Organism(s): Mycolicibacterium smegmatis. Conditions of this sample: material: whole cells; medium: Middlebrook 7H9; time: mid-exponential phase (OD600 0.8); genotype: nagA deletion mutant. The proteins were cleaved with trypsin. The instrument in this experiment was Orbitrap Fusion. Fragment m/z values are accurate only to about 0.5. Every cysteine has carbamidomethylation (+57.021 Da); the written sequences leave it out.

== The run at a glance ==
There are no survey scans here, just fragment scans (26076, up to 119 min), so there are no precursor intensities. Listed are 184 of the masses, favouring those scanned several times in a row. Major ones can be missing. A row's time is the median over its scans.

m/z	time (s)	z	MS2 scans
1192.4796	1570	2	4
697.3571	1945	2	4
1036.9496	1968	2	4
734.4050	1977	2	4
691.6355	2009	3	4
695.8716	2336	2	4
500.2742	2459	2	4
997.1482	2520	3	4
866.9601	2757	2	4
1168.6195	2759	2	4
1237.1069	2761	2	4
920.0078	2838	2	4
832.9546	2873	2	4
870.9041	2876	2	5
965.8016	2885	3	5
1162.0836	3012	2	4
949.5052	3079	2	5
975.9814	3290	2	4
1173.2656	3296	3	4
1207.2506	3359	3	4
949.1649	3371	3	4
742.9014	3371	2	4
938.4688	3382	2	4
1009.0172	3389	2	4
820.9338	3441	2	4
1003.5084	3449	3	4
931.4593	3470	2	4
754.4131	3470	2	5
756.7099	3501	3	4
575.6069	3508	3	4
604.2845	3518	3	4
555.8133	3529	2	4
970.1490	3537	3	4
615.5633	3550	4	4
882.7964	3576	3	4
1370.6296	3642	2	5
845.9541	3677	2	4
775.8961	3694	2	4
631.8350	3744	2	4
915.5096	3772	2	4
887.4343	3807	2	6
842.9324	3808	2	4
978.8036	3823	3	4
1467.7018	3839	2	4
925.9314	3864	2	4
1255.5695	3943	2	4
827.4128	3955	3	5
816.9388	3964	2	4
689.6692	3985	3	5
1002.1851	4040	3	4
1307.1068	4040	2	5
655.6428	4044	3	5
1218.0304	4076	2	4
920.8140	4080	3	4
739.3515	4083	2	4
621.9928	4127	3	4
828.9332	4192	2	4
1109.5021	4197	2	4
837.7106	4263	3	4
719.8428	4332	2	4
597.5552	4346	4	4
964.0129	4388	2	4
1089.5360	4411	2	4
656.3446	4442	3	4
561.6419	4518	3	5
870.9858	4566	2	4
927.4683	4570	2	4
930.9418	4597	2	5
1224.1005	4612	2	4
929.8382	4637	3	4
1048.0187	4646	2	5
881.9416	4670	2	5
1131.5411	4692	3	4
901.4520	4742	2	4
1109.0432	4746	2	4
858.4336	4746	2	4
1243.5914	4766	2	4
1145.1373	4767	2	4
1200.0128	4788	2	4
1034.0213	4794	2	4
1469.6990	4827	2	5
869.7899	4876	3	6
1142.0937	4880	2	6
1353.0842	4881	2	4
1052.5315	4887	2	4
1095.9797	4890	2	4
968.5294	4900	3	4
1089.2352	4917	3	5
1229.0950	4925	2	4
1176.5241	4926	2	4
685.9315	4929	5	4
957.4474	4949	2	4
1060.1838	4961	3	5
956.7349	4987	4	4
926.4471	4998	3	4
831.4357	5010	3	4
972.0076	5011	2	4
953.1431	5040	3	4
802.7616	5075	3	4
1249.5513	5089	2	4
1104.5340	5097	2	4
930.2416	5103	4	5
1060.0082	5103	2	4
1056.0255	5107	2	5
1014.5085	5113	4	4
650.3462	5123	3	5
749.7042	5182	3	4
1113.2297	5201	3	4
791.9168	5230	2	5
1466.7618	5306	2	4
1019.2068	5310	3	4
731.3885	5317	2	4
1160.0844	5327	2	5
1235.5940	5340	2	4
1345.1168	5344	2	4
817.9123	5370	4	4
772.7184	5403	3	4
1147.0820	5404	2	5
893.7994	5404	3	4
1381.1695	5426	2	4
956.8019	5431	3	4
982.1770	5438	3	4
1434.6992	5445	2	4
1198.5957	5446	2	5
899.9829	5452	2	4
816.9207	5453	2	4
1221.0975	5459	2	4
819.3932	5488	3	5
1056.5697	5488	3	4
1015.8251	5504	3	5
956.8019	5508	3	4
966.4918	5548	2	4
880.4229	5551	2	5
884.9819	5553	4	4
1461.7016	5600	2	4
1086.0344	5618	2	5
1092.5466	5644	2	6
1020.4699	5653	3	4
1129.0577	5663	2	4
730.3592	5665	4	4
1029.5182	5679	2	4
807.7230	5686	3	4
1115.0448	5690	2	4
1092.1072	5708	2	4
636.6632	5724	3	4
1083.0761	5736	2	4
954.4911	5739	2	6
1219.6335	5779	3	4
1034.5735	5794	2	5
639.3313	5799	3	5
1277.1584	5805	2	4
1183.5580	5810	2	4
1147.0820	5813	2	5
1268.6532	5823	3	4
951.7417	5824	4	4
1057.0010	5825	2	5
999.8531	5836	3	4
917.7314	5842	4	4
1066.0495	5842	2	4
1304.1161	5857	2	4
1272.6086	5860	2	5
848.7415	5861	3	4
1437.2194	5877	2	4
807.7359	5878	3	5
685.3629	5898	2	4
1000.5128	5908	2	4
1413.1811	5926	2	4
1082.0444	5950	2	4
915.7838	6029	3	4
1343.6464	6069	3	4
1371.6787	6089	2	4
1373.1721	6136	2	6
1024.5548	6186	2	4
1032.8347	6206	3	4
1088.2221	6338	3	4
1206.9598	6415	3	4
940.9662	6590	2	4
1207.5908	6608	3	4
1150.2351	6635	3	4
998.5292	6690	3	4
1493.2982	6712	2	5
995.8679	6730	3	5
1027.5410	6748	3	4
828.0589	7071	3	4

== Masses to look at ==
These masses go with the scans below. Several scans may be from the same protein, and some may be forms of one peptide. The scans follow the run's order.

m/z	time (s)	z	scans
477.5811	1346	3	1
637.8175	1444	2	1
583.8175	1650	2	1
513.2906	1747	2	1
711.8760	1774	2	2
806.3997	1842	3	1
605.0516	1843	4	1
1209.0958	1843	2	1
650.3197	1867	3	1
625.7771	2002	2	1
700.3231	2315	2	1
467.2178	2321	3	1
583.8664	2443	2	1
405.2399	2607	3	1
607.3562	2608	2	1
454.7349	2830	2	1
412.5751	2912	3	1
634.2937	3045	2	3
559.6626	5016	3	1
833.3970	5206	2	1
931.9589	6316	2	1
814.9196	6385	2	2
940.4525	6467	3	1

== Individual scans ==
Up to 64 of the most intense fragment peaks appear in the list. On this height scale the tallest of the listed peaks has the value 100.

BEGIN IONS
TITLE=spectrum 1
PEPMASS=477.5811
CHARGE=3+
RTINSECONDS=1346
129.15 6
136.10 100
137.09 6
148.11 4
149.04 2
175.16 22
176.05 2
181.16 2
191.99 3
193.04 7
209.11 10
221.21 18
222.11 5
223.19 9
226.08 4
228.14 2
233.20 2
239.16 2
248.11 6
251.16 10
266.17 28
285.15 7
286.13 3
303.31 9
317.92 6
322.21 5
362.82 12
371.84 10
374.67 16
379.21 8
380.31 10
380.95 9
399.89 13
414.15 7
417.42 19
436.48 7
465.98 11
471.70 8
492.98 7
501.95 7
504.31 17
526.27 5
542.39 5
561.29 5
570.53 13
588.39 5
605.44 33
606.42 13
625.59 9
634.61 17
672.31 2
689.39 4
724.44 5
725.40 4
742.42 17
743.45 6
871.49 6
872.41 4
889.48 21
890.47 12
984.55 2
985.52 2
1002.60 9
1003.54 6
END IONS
Top candidate: YGAHLFHTSNKR
ID confidence: confident, 99%
Ion assignments: 175.16 = y1; 303.31 = y2; 209.11 = y3++; 504.31 = y4; 605.44 = y5; 742.42 = y6; 371.84 = y6++; 889.48 = y7; 1002.60 = y8; 501.95 = y8++; 570.53 = y9++; 380.95 = y9+++; 634.61 = y11++; 221.21 = b2; 542.39 = b5; 689.39 = b6; 588.39 = y5-NH3; 724.44 = y6-H2O; 362.82 = y6-H2O++; 871.49 = y7-H2O; 984.55 = y8-H2O; 625.59 = y11-H2O++; 193.04 = a2; 136.10 = immonium Y; 606.42 = y5 13C; 743.45 = y6 13C; 872.41 = y7-H2O 13C; 890.47 = y7 13C; 1003.54 = y8 13C

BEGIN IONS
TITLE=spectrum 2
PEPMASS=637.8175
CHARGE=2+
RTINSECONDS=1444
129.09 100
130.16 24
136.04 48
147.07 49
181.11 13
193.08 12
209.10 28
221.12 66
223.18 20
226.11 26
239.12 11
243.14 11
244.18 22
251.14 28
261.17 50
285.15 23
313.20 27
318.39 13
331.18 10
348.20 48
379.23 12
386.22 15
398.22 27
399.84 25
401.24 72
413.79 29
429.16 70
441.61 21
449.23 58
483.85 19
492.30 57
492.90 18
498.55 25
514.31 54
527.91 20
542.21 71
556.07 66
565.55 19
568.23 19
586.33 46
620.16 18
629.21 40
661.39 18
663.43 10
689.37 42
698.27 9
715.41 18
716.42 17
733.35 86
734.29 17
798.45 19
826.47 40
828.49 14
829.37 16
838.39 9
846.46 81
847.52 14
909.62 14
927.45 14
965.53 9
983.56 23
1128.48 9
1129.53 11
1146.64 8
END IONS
Against scan 1, the neutral mass is about 156.10 Da lighter. Recurring here: scan 1's b2, b5 and b6. Moved by the same mass: that scan's y2 to 147.07 (y1 here), y4 to 348.20 (y3 here), y5 to 449.23 (y4 here), y6 to 586.33 (y5 here), y7 to 733.35 (y6 here).
Top candidate: YGAHLFHTSNK
ID confidence: confident, 99%
Ion assignments: 147.07 = y1; 261.17 = y2; 348.20 = y3; 449.23 = y4; 586.33 = y5; 733.35 = y6; 846.46 = y7; 983.56 = y8; 492.30 = y8++; 527.91 = y9++; 221.12 = b2; 429.16 = b4; 542.21 = b5; 689.37 = b6; 826.47 = b7; 927.45 = b8; 1128.48 = b10; 129.09 = y1-H2O; 243.14 = y2-H2O; 244.18 = y2-NH3; 331.18 = y3-NH3; 715.41 = y6-H2O; 828.49 = y7-H2O; 965.53 = y8-H2O; 193.08 = a2; 401.24 = a4; 661.39 = a6; 798.45 = a7; 629.21 = precursor-H2O++; 734.29 = y6 13C; 847.52 = y7 13C

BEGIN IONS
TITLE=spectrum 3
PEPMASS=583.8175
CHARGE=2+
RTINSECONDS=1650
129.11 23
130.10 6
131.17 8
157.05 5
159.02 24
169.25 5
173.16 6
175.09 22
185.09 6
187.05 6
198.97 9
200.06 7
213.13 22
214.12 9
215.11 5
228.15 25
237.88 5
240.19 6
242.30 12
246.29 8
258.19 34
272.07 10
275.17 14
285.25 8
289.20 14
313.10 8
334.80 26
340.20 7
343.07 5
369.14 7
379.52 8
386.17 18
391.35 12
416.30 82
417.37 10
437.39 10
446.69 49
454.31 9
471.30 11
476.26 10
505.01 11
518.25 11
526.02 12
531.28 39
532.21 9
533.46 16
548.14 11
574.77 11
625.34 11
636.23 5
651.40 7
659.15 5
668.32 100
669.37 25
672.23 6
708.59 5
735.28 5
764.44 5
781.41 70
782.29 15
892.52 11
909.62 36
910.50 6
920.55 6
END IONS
Top candidate: TGVQIHDGLAR
ID confidence: confident, 99%
Ion assignments: 175.09 = y1; 246.29 = y2; 416.30 = y4; 531.28 = y5; 668.32 = y6; 334.80 = y6++; 781.41 = y7; 391.35 = y7++; 909.62 = y8; 505.01 = y9++; 533.46 = y10++; 159.02 = b2; 258.19 = b3; 386.17 = b4; 636.23 = b6; 157.05 = y1-H2O; 228.15 = y2-H2O; 651.40 = y6-NH3; 764.44 = y7-NH3; 240.19 = b3-H2O; 369.14 = b4-NH3; 131.17 = a2; 471.30 = a5; 574.77 = precursor-H2O++; 417.37 = y4 13C; 532.21 = y5 13C; 669.37 = y6 13C; 782.29 = y7 13C; 910.50 = y8 13C

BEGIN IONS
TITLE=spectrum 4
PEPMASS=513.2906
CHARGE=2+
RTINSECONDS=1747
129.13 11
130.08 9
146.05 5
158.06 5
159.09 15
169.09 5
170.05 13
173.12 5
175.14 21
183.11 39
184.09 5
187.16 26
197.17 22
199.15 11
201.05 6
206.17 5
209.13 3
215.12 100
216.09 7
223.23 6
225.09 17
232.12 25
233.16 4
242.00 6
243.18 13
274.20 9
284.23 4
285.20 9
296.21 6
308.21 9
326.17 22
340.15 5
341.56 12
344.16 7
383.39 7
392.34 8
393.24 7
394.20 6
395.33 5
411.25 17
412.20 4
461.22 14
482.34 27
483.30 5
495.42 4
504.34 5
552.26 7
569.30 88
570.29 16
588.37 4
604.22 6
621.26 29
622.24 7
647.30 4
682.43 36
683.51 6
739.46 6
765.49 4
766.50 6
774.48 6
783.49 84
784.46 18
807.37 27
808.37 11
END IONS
Top candidate: EITLSAHVR
ID confidence: confident, 99%
Ion assignments: 175.14 = y1; 274.20 = y2; 411.25 = y3; 482.34 = y4; 569.30 = y5; 285.20 = y5++; 682.43 = y6; 783.49 = y7; 392.34 = y7++; 243.18 = b2; 344.16 = b3; 158.06 = y1-NH3; 552.26 = y5-NH3; 765.49 = y7-H2O; 766.50 = y7-NH3; 225.09 = b2-H2O; 326.17 = b3-H2O; 215.12 = a2; 504.34 = precursor-H2O++; 412.20 = y3 13C; 483.30 = y4 13C; 570.29 = y5 13C; 683.51 = y6 13C; 784.46 = y7 13C

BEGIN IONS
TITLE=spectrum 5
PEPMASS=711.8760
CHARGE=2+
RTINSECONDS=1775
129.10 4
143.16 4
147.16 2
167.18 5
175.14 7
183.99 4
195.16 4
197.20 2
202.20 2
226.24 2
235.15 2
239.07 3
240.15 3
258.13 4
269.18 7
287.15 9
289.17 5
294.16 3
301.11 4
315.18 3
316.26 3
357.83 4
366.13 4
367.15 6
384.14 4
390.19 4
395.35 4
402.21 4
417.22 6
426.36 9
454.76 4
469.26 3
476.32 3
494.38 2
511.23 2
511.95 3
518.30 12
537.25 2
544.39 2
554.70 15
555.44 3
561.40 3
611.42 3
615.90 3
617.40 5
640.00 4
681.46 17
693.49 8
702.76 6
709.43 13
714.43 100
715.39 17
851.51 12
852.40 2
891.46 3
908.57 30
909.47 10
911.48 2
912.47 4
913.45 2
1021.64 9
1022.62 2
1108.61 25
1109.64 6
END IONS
Top candidate: GSGISLGHPVGATGGR
ID confidence: confident, 99%
Ion assignments: 175.14 = y1; 289.17 = y3; 390.19 = y4; 518.30 = y6; 617.40 = y7; 714.43 = y8; 357.83 = y8++; 851.51 = y9; 426.36 = y9++; 908.57 = y10; 454.76 = y10++; 1021.64 = y11; 1108.61 = y12; 554.70 = y12++; 611.42 = y13++; 640.00 = y14++; 202.20 = b3; 315.18 = b4; 402.21 = b5; 709.43 = b8; 891.46 = y10-NH3; 384.14 = b5-H2O; 287.15 = a4; 544.39 = a7; 681.46 = a8; 715.39 = y8 13C; 852.40 = y9 13C; 909.47 = y10 13C; 1022.62 = y11 13C; 1109.64 = y12 13C

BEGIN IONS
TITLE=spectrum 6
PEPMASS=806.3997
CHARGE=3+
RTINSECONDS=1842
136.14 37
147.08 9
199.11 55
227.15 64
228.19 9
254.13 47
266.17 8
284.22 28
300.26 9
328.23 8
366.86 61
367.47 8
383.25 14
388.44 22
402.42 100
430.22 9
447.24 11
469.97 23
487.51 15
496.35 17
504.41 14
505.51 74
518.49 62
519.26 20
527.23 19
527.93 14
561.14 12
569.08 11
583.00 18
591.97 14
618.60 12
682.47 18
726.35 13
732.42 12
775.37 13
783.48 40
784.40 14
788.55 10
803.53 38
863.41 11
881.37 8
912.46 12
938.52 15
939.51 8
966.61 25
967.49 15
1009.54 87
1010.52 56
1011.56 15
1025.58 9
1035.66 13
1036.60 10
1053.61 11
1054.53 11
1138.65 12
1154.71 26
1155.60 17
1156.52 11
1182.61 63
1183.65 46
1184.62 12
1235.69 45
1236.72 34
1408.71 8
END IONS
Top candidate: RPHIGGNAYSEPEPETGIEVHK
ID confidence: confident, 99%
Ion assignments: 147.08 = y1; 284.22 = y2; 383.25 = y3; 682.47 = y6; 783.48 = y7; 912.46 = y8; 1009.54 = y9; 505.51 = y9++; 1138.65 = y10; 1235.69 = y11; 618.60 = y11++; 726.35 = y13++; 254.13 = b2; 504.41 = b4; 732.42 = b7; 366.86 = b7++; 803.53 = b8; 402.42 = b8++; 966.61 = b9; 1053.61 = b10; 527.23 = b10++; 1182.61 = b11; 591.97 = b11++; 1408.71 = b13; 266.17 = y2-H2O; 583.00 = b11-H2O++; 938.52 = a9; 1025.58 = a10; 136.14 = immonium Y; 784.40 = y7 13C; 967.49 = b9 13C; 1010.52 = y9 13C; 1183.65 = b11 13C; 1236.72 = y11 13C

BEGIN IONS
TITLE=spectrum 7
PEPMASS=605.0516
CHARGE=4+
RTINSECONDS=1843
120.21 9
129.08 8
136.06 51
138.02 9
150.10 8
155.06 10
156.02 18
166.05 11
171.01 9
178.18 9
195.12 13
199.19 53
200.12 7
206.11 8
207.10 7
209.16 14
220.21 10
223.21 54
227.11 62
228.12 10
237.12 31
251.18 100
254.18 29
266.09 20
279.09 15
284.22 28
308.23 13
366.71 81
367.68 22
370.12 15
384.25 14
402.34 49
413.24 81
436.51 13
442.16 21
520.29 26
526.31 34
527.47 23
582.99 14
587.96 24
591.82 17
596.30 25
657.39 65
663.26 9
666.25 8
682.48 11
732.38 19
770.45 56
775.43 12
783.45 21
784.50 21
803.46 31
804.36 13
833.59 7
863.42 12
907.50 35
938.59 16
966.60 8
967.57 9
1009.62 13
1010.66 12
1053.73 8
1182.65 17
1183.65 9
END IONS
The same neutral mass as scan 6, at another charge and at about the same time. The peaks in common include that scan's b9, b10, b11, b11++, y2, y6, y7 and y9.
Top candidate: RPHIGGNAYSEPEPETGIEVHK
ID confidence: confident, 98%
Ion assignments: 284.22 = y2; 682.48 = y6; 783.45 = y7; 1009.62 = y9; 254.18 = b2; 732.38 = b7; 366.71 = b7++; 803.46 = b8; 402.34 = b8++; 966.60 = b9; 1053.73 = b10; 1182.65 = b11; 591.82 = b11++; 266.09 = y2-H2O; 237.12 = b2-NH3; 582.99 = b11-H2O++; 775.43 = a8; 136.06 = immonium Y; 804.36 = b8 13C; 1183.65 = b11 13C

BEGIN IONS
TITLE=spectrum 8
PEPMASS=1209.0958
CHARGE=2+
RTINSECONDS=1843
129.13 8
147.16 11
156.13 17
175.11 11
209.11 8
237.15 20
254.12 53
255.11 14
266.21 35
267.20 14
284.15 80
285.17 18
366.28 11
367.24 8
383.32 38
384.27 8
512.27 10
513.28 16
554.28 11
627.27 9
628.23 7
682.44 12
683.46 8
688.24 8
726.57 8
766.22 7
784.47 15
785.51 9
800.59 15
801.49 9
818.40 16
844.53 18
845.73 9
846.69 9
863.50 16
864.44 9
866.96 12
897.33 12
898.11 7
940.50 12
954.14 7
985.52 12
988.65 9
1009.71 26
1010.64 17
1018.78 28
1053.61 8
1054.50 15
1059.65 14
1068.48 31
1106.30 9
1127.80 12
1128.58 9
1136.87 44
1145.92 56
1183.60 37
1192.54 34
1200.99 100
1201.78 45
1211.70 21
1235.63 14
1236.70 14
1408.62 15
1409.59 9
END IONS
The same neutral mass as scan 6, at another charge and at about the same time. Shared peaks include that scan's b10, b13, y1, y2, y3, y6, y11 and y13++.
Top candidate: RPHIGGNAYSEPEPETGIEVHK
ID confidence: confident, 98%
Ion assignments: 147.16 = y1; 284.15 = y2; 383.32 = y3; 512.27 = y4; 682.44 = y6; 1235.63 = y11; 726.57 = y13++; 254.12 = b2; 1053.61 = b10; 1408.62 = b13; 266.21 = y2-H2O; 366.28 = y3-NH3; 237.15 = b2-NH3; 1200.99 = precursor-NH3++; 384.27 = y3 13C; 1409.59 = b13 13C

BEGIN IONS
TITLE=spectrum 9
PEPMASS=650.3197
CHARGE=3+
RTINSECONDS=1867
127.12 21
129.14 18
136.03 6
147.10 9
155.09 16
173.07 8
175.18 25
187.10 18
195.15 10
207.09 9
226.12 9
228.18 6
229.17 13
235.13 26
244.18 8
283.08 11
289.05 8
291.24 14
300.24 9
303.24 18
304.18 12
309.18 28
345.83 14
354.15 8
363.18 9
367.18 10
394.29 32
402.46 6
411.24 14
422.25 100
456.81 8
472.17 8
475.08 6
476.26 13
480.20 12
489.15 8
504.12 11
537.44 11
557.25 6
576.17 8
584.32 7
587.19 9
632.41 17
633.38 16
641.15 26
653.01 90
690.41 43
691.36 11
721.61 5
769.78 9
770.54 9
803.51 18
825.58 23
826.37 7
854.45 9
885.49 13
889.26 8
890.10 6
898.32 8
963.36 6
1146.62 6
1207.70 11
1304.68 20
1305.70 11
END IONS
Top candidate: GPQQPHPPFCIGGSGEKR
ID confidence: confident, 99%
Ion assignments: 175.18 = y1; 303.24 = y2; 633.38 = y6; 690.41 = y7; 345.83 = y7++; 803.51 = y8; 402.46 = y8++; 963.36 = y9; 1207.70 = y11; 1304.68 = y12; 653.01 = y12++; 721.61 = y13++; 769.78 = y14++; 898.32 = y16++; 155.09 = b2; 283.08 = b3; 411.24 = b4; 1146.62 = b10; 394.29 = b4-NH3; 127.12 = a2; 691.36 = y7 13C; 1305.70 = y12 13C

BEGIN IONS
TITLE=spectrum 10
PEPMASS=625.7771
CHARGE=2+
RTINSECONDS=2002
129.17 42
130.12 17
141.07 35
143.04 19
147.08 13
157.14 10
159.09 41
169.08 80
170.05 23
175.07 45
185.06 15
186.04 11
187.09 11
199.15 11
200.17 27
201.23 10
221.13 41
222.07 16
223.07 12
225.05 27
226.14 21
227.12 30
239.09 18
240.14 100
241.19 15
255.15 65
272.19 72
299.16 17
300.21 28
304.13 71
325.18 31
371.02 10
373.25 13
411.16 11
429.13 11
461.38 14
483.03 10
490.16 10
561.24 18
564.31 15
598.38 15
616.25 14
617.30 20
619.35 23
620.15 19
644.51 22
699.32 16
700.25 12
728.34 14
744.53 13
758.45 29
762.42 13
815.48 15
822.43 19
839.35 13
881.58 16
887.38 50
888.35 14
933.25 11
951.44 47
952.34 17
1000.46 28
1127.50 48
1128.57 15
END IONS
Top candidate: WLENM[Oxidation]AADER
ID confidence: confident, 99%
Ion assignments: 175.07 = y1; 304.13 = y2; 490.16 = y4; 561.24 = y5; 822.43 = y7; 951.44 = y8; 300.21 = b2; 429.13 = b3; 157.14 = y1-H2O; 411.16 = b3-H2O; 272.19 = a2; 952.34 = y8 13C

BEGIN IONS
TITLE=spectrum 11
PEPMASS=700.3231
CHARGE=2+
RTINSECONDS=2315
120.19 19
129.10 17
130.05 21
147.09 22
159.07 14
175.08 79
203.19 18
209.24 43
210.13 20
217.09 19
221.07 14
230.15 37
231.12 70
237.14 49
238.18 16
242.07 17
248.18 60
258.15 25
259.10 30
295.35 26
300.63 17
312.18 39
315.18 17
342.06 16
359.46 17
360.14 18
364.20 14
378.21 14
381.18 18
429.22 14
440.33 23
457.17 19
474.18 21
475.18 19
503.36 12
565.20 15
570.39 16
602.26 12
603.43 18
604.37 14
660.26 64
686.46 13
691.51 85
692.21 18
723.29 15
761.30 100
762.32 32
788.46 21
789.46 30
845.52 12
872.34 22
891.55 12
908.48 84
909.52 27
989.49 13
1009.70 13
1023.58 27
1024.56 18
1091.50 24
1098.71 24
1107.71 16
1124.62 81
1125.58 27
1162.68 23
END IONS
Top candidate: QFTDFTGYQHR
ID confidence: confident, 99%
Ion assignments: 175.08 = y1; 312.18 = y2; 440.33 = y3; 603.43 = y4; 660.26 = y5; 761.30 = y6; 381.18 = y6++; 908.48 = y7; 1023.58 = y8; 1124.62 = y9; 258.15 = b2-H2O; 259.10 = b2-NH3; 360.14 = b3-NH3; 474.18 = b4-H2O; 723.29 = b6-NH3; 248.18 = a2; 691.51 = precursor-H2O++; 120.19 = immonium F; 762.32 = y6 13C; 909.52 = y7 13C; 1024.56 = y8 13C; 1125.58 = y9 13C

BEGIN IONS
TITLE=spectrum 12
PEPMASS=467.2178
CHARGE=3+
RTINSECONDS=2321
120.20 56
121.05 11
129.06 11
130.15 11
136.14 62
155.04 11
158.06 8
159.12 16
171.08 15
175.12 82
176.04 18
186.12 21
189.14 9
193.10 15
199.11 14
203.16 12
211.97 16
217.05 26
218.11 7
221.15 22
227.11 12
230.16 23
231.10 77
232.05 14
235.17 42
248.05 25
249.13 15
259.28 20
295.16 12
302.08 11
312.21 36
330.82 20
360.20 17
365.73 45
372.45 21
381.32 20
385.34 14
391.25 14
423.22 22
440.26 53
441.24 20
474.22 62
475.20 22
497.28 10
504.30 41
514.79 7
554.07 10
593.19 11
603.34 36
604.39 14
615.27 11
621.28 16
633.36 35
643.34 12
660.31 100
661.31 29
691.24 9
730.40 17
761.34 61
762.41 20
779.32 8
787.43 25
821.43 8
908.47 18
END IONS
Same neutral mass as scan 11, at another charge and at about the same time. Shared peaks include that scan's y1, y2, y3, y4, y5, y6, y6++ and y7.
Top candidate: QFTDFTGYQHR
ID confidence: confident, 99%
Ion assignments: 175.12 = y1; 312.21 = y2; 440.26 = y3; 603.34 = y4; 660.31 = y5; 330.82 = y5++; 761.34 = y6; 381.32 = y6++; 908.47 = y7; 158.06 = y1-NH3; 295.16 = y2-NH3; 423.22 = y3-NH3; 643.34 = y5-NH3; 360.20 = b3-NH3; 474.22 = b4-H2O; 621.28 = b5-H2O; 779.32 = b7-H2O; 120.20 = immonium F; 136.14 = immonium Y; 441.24 = y3 13C; 604.39 = y4 13C; 661.31 = y5 13C; 762.41 = y6 13C

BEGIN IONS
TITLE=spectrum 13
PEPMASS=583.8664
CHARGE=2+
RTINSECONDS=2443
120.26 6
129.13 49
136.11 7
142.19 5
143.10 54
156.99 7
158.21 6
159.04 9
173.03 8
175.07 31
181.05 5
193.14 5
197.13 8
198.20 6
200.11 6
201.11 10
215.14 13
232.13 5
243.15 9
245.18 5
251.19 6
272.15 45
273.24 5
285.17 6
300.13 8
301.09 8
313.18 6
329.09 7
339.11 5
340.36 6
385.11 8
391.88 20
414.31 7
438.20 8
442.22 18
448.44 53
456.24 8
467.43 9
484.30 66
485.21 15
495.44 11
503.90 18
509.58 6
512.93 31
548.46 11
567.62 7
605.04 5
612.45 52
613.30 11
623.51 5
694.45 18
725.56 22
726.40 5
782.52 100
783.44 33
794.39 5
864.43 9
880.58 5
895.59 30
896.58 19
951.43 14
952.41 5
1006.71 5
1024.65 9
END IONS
Top candidate: AAELGLKPLVR
ID confidence: confident, 99%
Ion assignments: 175.07 = y1; 484.30 = y4; 612.45 = y5; 725.56 = y6; 782.52 = y7; 391.88 = y7++; 895.59 = y8; 448.44 = y8++; 1024.65 = y9; 512.93 = y9++; 548.46 = y10++; 143.10 = b2; 272.15 = b3; 385.11 = b4; 442.22 = b5; 1006.71 = y9-H2O; 503.90 = y9-H2O++; 414.31 = a5; 485.21 = y4 13C; 613.30 = y5 13C; 726.40 = y6 13C; 783.44 = y7 13C; 896.58 = y8 13C

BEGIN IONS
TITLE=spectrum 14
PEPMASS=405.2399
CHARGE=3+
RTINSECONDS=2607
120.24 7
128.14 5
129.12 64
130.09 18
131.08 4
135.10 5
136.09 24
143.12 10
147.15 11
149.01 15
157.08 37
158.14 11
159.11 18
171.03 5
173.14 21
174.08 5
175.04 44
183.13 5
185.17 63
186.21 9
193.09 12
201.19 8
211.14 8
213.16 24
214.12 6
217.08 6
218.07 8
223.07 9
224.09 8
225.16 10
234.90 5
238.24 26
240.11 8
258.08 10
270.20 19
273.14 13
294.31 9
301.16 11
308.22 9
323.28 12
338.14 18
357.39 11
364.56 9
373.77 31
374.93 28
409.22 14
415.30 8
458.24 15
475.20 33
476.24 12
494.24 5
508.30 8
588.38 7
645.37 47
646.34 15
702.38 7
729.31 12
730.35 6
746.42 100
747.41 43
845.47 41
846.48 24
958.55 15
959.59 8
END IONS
Top candidate: VGVLVTGIHYR
ID confidence: confident, 99%
Ion assignments: 175.04 = y1; 338.14 = y2; 475.20 = y3; 588.38 = y4; 645.37 = y5; 323.28 = y5++; 746.42 = y6; 373.77 = y6++; 845.47 = y7; 958.55 = y8; 157.08 = b2; 185.17 = b4++; 234.90 = b5++; 458.24 = y3-NH3; 129.12 = a2; 238.24 = y3++ or b3-H2O; 136.09 = immonium Y; 476.24 = y3 13C; 646.34 = y5 13C; 747.41 = y6 13C; 846.48 = y7 13C; 959.59 = y8 13C

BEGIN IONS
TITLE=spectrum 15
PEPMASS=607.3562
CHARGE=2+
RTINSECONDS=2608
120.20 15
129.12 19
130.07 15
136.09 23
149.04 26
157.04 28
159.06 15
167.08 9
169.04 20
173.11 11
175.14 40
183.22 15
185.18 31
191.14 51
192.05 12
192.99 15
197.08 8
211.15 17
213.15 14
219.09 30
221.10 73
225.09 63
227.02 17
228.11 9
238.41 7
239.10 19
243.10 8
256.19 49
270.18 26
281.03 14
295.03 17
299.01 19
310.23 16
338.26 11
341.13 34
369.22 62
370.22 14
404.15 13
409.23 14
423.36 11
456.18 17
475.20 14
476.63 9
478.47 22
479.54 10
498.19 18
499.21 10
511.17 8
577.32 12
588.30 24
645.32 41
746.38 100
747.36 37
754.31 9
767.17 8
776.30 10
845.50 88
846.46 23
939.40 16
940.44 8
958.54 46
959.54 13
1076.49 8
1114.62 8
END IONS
The same neutral mass as scan 14, at another charge and at about the same time. The peaks in common include that scan's y1, y2, y3, y4, y5, y6, y7 and y8.
Top candidate: VGVLVTGIHYR
ID confidence: confident, 99%
Ion assignments: 175.14 = y1; 338.26 = y2; 475.20 = y3; 588.30 = y4; 645.32 = y5; 746.38 = y6; 845.50 = y7; 423.36 = y7++; 958.54 = y8; 1114.62 = y10; 157.04 = b2; 256.19 = b3; 369.22 = b4; 129.12 = a2; 136.09 = immonium Y; 370.22 = b4 13C; 747.36 = y6 13C; 846.46 = y7 13C; 959.54 = y8 13C

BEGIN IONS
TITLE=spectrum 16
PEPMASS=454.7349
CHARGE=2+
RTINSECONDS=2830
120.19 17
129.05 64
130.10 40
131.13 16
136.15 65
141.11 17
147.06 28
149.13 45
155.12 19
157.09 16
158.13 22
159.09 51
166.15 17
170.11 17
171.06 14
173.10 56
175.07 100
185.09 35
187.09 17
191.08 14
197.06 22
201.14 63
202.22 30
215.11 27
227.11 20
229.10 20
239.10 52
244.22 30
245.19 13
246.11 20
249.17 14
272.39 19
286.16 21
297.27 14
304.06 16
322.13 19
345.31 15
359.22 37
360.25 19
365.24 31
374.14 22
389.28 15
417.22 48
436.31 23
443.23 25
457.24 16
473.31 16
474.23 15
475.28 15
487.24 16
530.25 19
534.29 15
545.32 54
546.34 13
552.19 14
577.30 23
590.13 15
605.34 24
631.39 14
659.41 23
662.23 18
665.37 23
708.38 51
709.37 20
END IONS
Top candidate: AEYWLAR
ID confidence: confident, 99%
Ion assignments: 175.07 = y1; 246.11 = y2; 359.22 = y3; 545.32 = y4; 708.38 = y5; 201.14 = b2; 157.09 = y1-H2O; 158.13 = y1-NH3; 229.10 = y2-NH3; 173.10 = a2; 136.15 = immonium Y; 159.09 = immonium W; 546.34 = y4 13C; 709.37 = y5 13C

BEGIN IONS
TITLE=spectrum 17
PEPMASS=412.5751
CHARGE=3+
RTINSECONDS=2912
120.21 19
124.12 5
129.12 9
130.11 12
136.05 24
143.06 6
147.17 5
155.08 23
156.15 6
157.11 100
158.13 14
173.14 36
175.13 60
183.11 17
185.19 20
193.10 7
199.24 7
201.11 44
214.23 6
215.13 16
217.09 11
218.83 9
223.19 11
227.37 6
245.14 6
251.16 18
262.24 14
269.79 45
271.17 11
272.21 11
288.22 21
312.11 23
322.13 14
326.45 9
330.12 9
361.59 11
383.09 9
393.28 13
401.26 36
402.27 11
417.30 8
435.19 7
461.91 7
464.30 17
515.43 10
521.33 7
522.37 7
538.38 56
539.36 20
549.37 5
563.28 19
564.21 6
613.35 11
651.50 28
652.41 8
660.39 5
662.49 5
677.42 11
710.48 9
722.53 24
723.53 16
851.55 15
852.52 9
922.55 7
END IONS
Top candidate: ALEAEAIHIIR
ID confidence: confident, 99%
Ion assignments: 175.13 = y1; 288.22 = y2; 401.26 = y3; 201.11 = y3++; 538.38 = y4; 269.79 = y4++; 651.50 = y5; 326.45 = y5++; 722.53 = y6; 851.55 = y7; 922.55 = y8; 461.91 = y8++; 185.19 = b2; 271.17 = y2-NH3; 521.33 = y4-NH3; 417.30 = y7-H2O++; 522.37 = b10-H2O++; 157.11 = y1-H2O or a2; 402.27 = y3 13C; 539.36 = y4 13C; 652.41 = y5 13C; 852.52 = y7 13C

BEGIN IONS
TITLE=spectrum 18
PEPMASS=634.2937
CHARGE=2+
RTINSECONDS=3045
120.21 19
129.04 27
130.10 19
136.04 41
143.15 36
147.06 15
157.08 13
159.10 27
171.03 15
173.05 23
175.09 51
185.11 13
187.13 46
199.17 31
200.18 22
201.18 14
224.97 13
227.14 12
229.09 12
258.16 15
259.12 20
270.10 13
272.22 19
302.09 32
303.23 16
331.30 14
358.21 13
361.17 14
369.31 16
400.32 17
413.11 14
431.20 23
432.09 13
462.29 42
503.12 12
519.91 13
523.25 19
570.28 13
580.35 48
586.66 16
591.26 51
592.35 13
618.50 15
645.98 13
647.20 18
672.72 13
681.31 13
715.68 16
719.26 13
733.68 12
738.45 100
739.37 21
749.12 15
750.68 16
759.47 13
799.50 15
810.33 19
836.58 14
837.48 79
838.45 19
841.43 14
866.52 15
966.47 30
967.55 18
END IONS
Top candidate: DGEEVFETSVR
ID confidence: confident, 99%
Ion assignments: 175.09 = y1; 361.17 = y3; 462.29 = y4; 591.26 = y5; 738.45 = y6; 837.48 = y7; 966.47 = y8; 173.05 = b2; 302.09 = b3; 431.20 = b4; 157.08 = y1-H2O; 413.11 = b4-H2O; 120.21 = immonium F; 592.35 = y5 13C; 739.37 = y6 13C; 838.45 = y7 13C; 967.55 = y8 13C

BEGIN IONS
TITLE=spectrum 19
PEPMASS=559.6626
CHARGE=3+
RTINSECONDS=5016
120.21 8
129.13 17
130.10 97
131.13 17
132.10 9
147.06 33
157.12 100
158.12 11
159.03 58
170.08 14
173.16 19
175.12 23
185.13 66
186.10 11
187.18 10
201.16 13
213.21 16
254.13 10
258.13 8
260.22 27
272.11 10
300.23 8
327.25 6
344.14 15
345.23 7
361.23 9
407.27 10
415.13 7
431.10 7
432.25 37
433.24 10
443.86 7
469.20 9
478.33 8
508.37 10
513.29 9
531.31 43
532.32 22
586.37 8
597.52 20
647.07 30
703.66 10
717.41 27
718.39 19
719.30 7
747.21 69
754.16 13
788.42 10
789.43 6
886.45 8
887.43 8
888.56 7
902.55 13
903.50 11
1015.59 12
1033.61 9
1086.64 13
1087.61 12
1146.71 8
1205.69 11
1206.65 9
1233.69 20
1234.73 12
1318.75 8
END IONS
Top candidate: AISLVGRPLYEAFIK
ID confidence: confident, 99%
Ion assignments: 147.06 = y1; 260.22 = y2; 407.27 = y3; 478.33 = y4; 597.52 = y10++; 647.07 = y11++; 703.66 = y12++; 747.21 = y13++; 185.13 = b2; 272.11 = b3; 129.13 = y1-H2O; 130.10 = y1-NH3; 254.13 = b3-H2O; 157.12 = a2; 513.29 = a6; 120.21 = immonium F

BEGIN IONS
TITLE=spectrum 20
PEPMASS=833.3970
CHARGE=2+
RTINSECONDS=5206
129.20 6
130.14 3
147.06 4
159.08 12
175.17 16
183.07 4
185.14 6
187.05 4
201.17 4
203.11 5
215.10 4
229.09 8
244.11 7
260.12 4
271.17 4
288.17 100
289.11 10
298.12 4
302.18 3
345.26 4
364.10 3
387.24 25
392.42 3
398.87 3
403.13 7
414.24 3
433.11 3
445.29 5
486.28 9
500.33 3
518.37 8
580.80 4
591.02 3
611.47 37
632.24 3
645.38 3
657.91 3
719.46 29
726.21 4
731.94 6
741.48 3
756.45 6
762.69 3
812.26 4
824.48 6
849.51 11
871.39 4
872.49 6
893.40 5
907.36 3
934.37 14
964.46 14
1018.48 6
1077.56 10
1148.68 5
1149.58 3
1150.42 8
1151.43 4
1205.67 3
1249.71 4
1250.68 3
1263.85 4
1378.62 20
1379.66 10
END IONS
Top candidate: LDTDWFDVRDDLR
ID confidence: confident, 99%
Ion assignments: 175.17 = y1; 288.17 = y2; 403.13 = y3; 387.24 = y6++; 611.47 = y9++; 719.46 = y11++; 229.09 = b2; 445.29 = b4; 893.40 = b7; 1148.68 = b9; 1378.62 = b11; 271.17 = y2-NH3; 500.33 = y4-H2O; 756.45 = y6-NH3; 871.39 = y7-NH3; 1018.48 = y8-NH3; 201.17 = a2; 302.18 = a3; 964.46 = a8; 824.48 = precursor-H2O++; 159.08 = immonium W; 1149.58 = b9 13C; 1379.66 = b11 13C

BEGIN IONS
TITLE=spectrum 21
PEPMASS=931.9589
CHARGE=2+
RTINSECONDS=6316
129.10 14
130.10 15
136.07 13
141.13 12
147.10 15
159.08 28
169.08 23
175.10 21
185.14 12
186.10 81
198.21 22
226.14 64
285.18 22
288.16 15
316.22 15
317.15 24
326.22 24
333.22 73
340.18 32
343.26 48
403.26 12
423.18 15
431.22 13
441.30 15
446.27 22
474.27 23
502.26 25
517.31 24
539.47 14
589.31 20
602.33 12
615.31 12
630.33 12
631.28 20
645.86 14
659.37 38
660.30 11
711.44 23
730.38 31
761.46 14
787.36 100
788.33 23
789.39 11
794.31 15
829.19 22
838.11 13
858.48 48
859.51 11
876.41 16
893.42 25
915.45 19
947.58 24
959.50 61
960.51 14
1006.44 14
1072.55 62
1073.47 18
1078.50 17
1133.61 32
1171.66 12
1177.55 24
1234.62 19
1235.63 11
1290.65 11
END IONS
Top candidate: TSPQNTTWADMLAIWK
ID confidence: confident, 99%
Ion assignments: 147.10 = y1; 333.22 = y2; 446.27 = y3; 517.31 = y4; 630.33 = y5; 761.46 = y6; 876.41 = y7; 947.58 = y8; 474.27 = y8++; 1133.61 = y9; 1234.62 = y10; 838.11 = y14++; 730.38 = b7; 129.10 = y1-H2O; 130.10 = y1-NH3; 316.22 = y2-NH3; 858.48 = y7-H2O; 659.37 = y11-H2O++; 159.08 = immonium W; 1235.63 = y10 13C

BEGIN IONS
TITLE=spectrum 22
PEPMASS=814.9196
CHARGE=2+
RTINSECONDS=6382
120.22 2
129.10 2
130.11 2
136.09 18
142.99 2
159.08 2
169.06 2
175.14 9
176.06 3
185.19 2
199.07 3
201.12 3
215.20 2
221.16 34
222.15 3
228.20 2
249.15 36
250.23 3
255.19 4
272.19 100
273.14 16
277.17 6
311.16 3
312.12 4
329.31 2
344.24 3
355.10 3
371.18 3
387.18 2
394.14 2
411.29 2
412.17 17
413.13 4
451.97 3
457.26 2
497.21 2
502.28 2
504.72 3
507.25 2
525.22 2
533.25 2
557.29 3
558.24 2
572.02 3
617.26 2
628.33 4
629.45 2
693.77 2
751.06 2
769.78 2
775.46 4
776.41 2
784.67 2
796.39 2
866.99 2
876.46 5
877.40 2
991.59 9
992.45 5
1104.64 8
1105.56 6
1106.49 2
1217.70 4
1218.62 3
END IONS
Top candidate: TFYLLDTFAGLDPR
ID confidence: confident, 99%
Ion assignments: 175.14 = y1; 272.19 = y2; 387.18 = y3; 557.29 = y5; 628.33 = y6; 775.46 = y7; 876.46 = y8; 991.59 = y9; 1104.64 = y10; 1217.70 = y11; 249.15 = b2; 412.17 = b3; 525.22 = b4; 255.19 = y2-NH3; 394.14 = b3-H2O; 507.25 = b4-H2O; 221.16 = a2; 136.09 = immonium Y; 413.13 = b3 13C; 629.45 = y6 13C; 776.41 = y7 13C; 877.40 = y8 13C; 992.45 = y9 13C; 1105.56 = y10 13C; 1218.62 = y11 13C

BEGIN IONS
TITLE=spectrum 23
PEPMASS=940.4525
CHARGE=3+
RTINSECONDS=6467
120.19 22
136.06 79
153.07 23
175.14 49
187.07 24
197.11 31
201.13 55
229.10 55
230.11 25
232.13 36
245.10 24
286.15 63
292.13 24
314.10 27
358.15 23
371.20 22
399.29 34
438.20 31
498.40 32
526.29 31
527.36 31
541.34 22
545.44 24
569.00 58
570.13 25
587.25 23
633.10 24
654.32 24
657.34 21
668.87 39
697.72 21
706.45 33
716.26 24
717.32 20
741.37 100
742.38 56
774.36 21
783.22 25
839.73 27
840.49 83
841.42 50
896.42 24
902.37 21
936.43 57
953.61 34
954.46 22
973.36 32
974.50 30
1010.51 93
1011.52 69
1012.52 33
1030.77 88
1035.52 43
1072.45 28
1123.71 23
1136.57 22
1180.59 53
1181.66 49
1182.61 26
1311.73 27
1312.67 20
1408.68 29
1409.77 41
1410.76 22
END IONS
Top candidate: VFAM[Oxidation]HN[Deamidated]GQAYQFPMGLGLVSQFFGR
ID confidence: fairly confident, 90%
Ion assignments: 175.14 = y1; 232.13 = y2; 526.29 = y4; 654.32 = y5; 741.37 = y6; 371.20 = y6++; 840.49 = y7; 953.61 = y8; 1010.51 = y9; 1123.71 = y10; 1180.59 = y11; 1311.73 = y12; 1408.68 = y13; 774.36 = b7; 902.37 = b8; 973.36 = b9; 1136.57 = b10; 569.00 = b10++; 633.10 = b11++; 706.45 = b12++; 229.10 = b2-H2O; 896.42 = b16-H2O++; 120.19 = immonium F; 136.06 = immonium Y; 742.38 = y6 13C; 841.42 = y7 13C; 954.46 = y8 13C; 1011.52 = y9 13C; 1181.66 = y11 13C; 1312.67 = y12 13C

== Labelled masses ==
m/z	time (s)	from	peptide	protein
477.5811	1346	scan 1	YGAHLFHTSNKR	glf
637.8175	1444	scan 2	YGAHLFHTSNK	glf
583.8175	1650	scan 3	TGVQIHDGLAR	Probable acetyl-CoA acetyltransferase (A0QUH3)
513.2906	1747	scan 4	EITLSAHVR	Luciferase-like protein (I7GFT1)
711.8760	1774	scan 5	GSGISLGHPVGATGGR	Probable acetyl-CoA acetyltransferase (A0QUH3)
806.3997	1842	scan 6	RPHIGGNAYSEPEPETGIEVHK	glf
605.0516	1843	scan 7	RPHIGGNAYSEPEPETGIEVHK	glf
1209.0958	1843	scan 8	RPHIGGNAYSEPEPETGIEVHK	glf
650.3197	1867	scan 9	GPQQPHPPFCIGGSGEKR	Luciferase-like protein (I7GFT1)
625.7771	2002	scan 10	WLENM[Oxidation]AADER	glf
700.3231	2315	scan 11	QFTDFTGYQHR	glf
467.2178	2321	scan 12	QFTDFTGYQHR	glf
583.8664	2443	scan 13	AAELGLKPLVR	Probable acetyl-CoA acetyltransferase (A0QUH3)
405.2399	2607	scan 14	VGVLVTGIHYR	Luciferase-like protein (I7GFT1)
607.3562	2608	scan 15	VGVLVTGIHYR	Luciferase-like protein (I7GFT1)
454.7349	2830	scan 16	AEYWLAR	rmt3
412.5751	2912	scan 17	ALEAEAIHIIR	cysD
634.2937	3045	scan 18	DGEEVFETSVR	cysD
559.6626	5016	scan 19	AISLVGRPLYEAFIK	glf
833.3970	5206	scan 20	LDTDWFDVRDDLR	glf
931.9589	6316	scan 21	TSPQNTTWADMLAIWK	Luciferase-like protein (I7GFT1)
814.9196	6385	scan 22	TFYLLDTFAGLDPR	rmt3
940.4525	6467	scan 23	VFAM[Oxidation]HN[Deamidated]GQAYQFPMGLGLVSQFFGR	glf

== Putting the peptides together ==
- Scans 1, 2, 6, 7, 8, 10, 11, 12, 19, 20 and 23: 8 peptides of UDP-galactopyranose mutase (glf, I7GAR6). These scans cover residues 49-82, 89-124, 154-168, 216-225 and 230-242 of its 412 residues.
- Scans 3, 5 and 13: 3 peptides of Probable acetyl-CoA acetyltransferase (MSMEG_2207, A0QUH3). These scans cover residues 137-147, 273-283 and 353-368 of its 407 residues.
- Scans 4, 9, 14, 15 and 21: 4 peptides of Luciferase-like protein (MSMEI_6285, I7GFT1). These scans cover residues 36-51, 98-108, 192-209 and 251-259 of its 313 residues.
- Scans 16 and 22: 2 peptides of Rmt3 (rmt3, Q2YHH8). These scans cover residues 52-58 and 150-163 of its 296 residues.
- Scans 17 and 18: 2 peptides of Sulfate adenylyltransferase subunit 2 (cysD, I7GD91). These scans cover residues 23-33 and 243-253 of its 311 residues.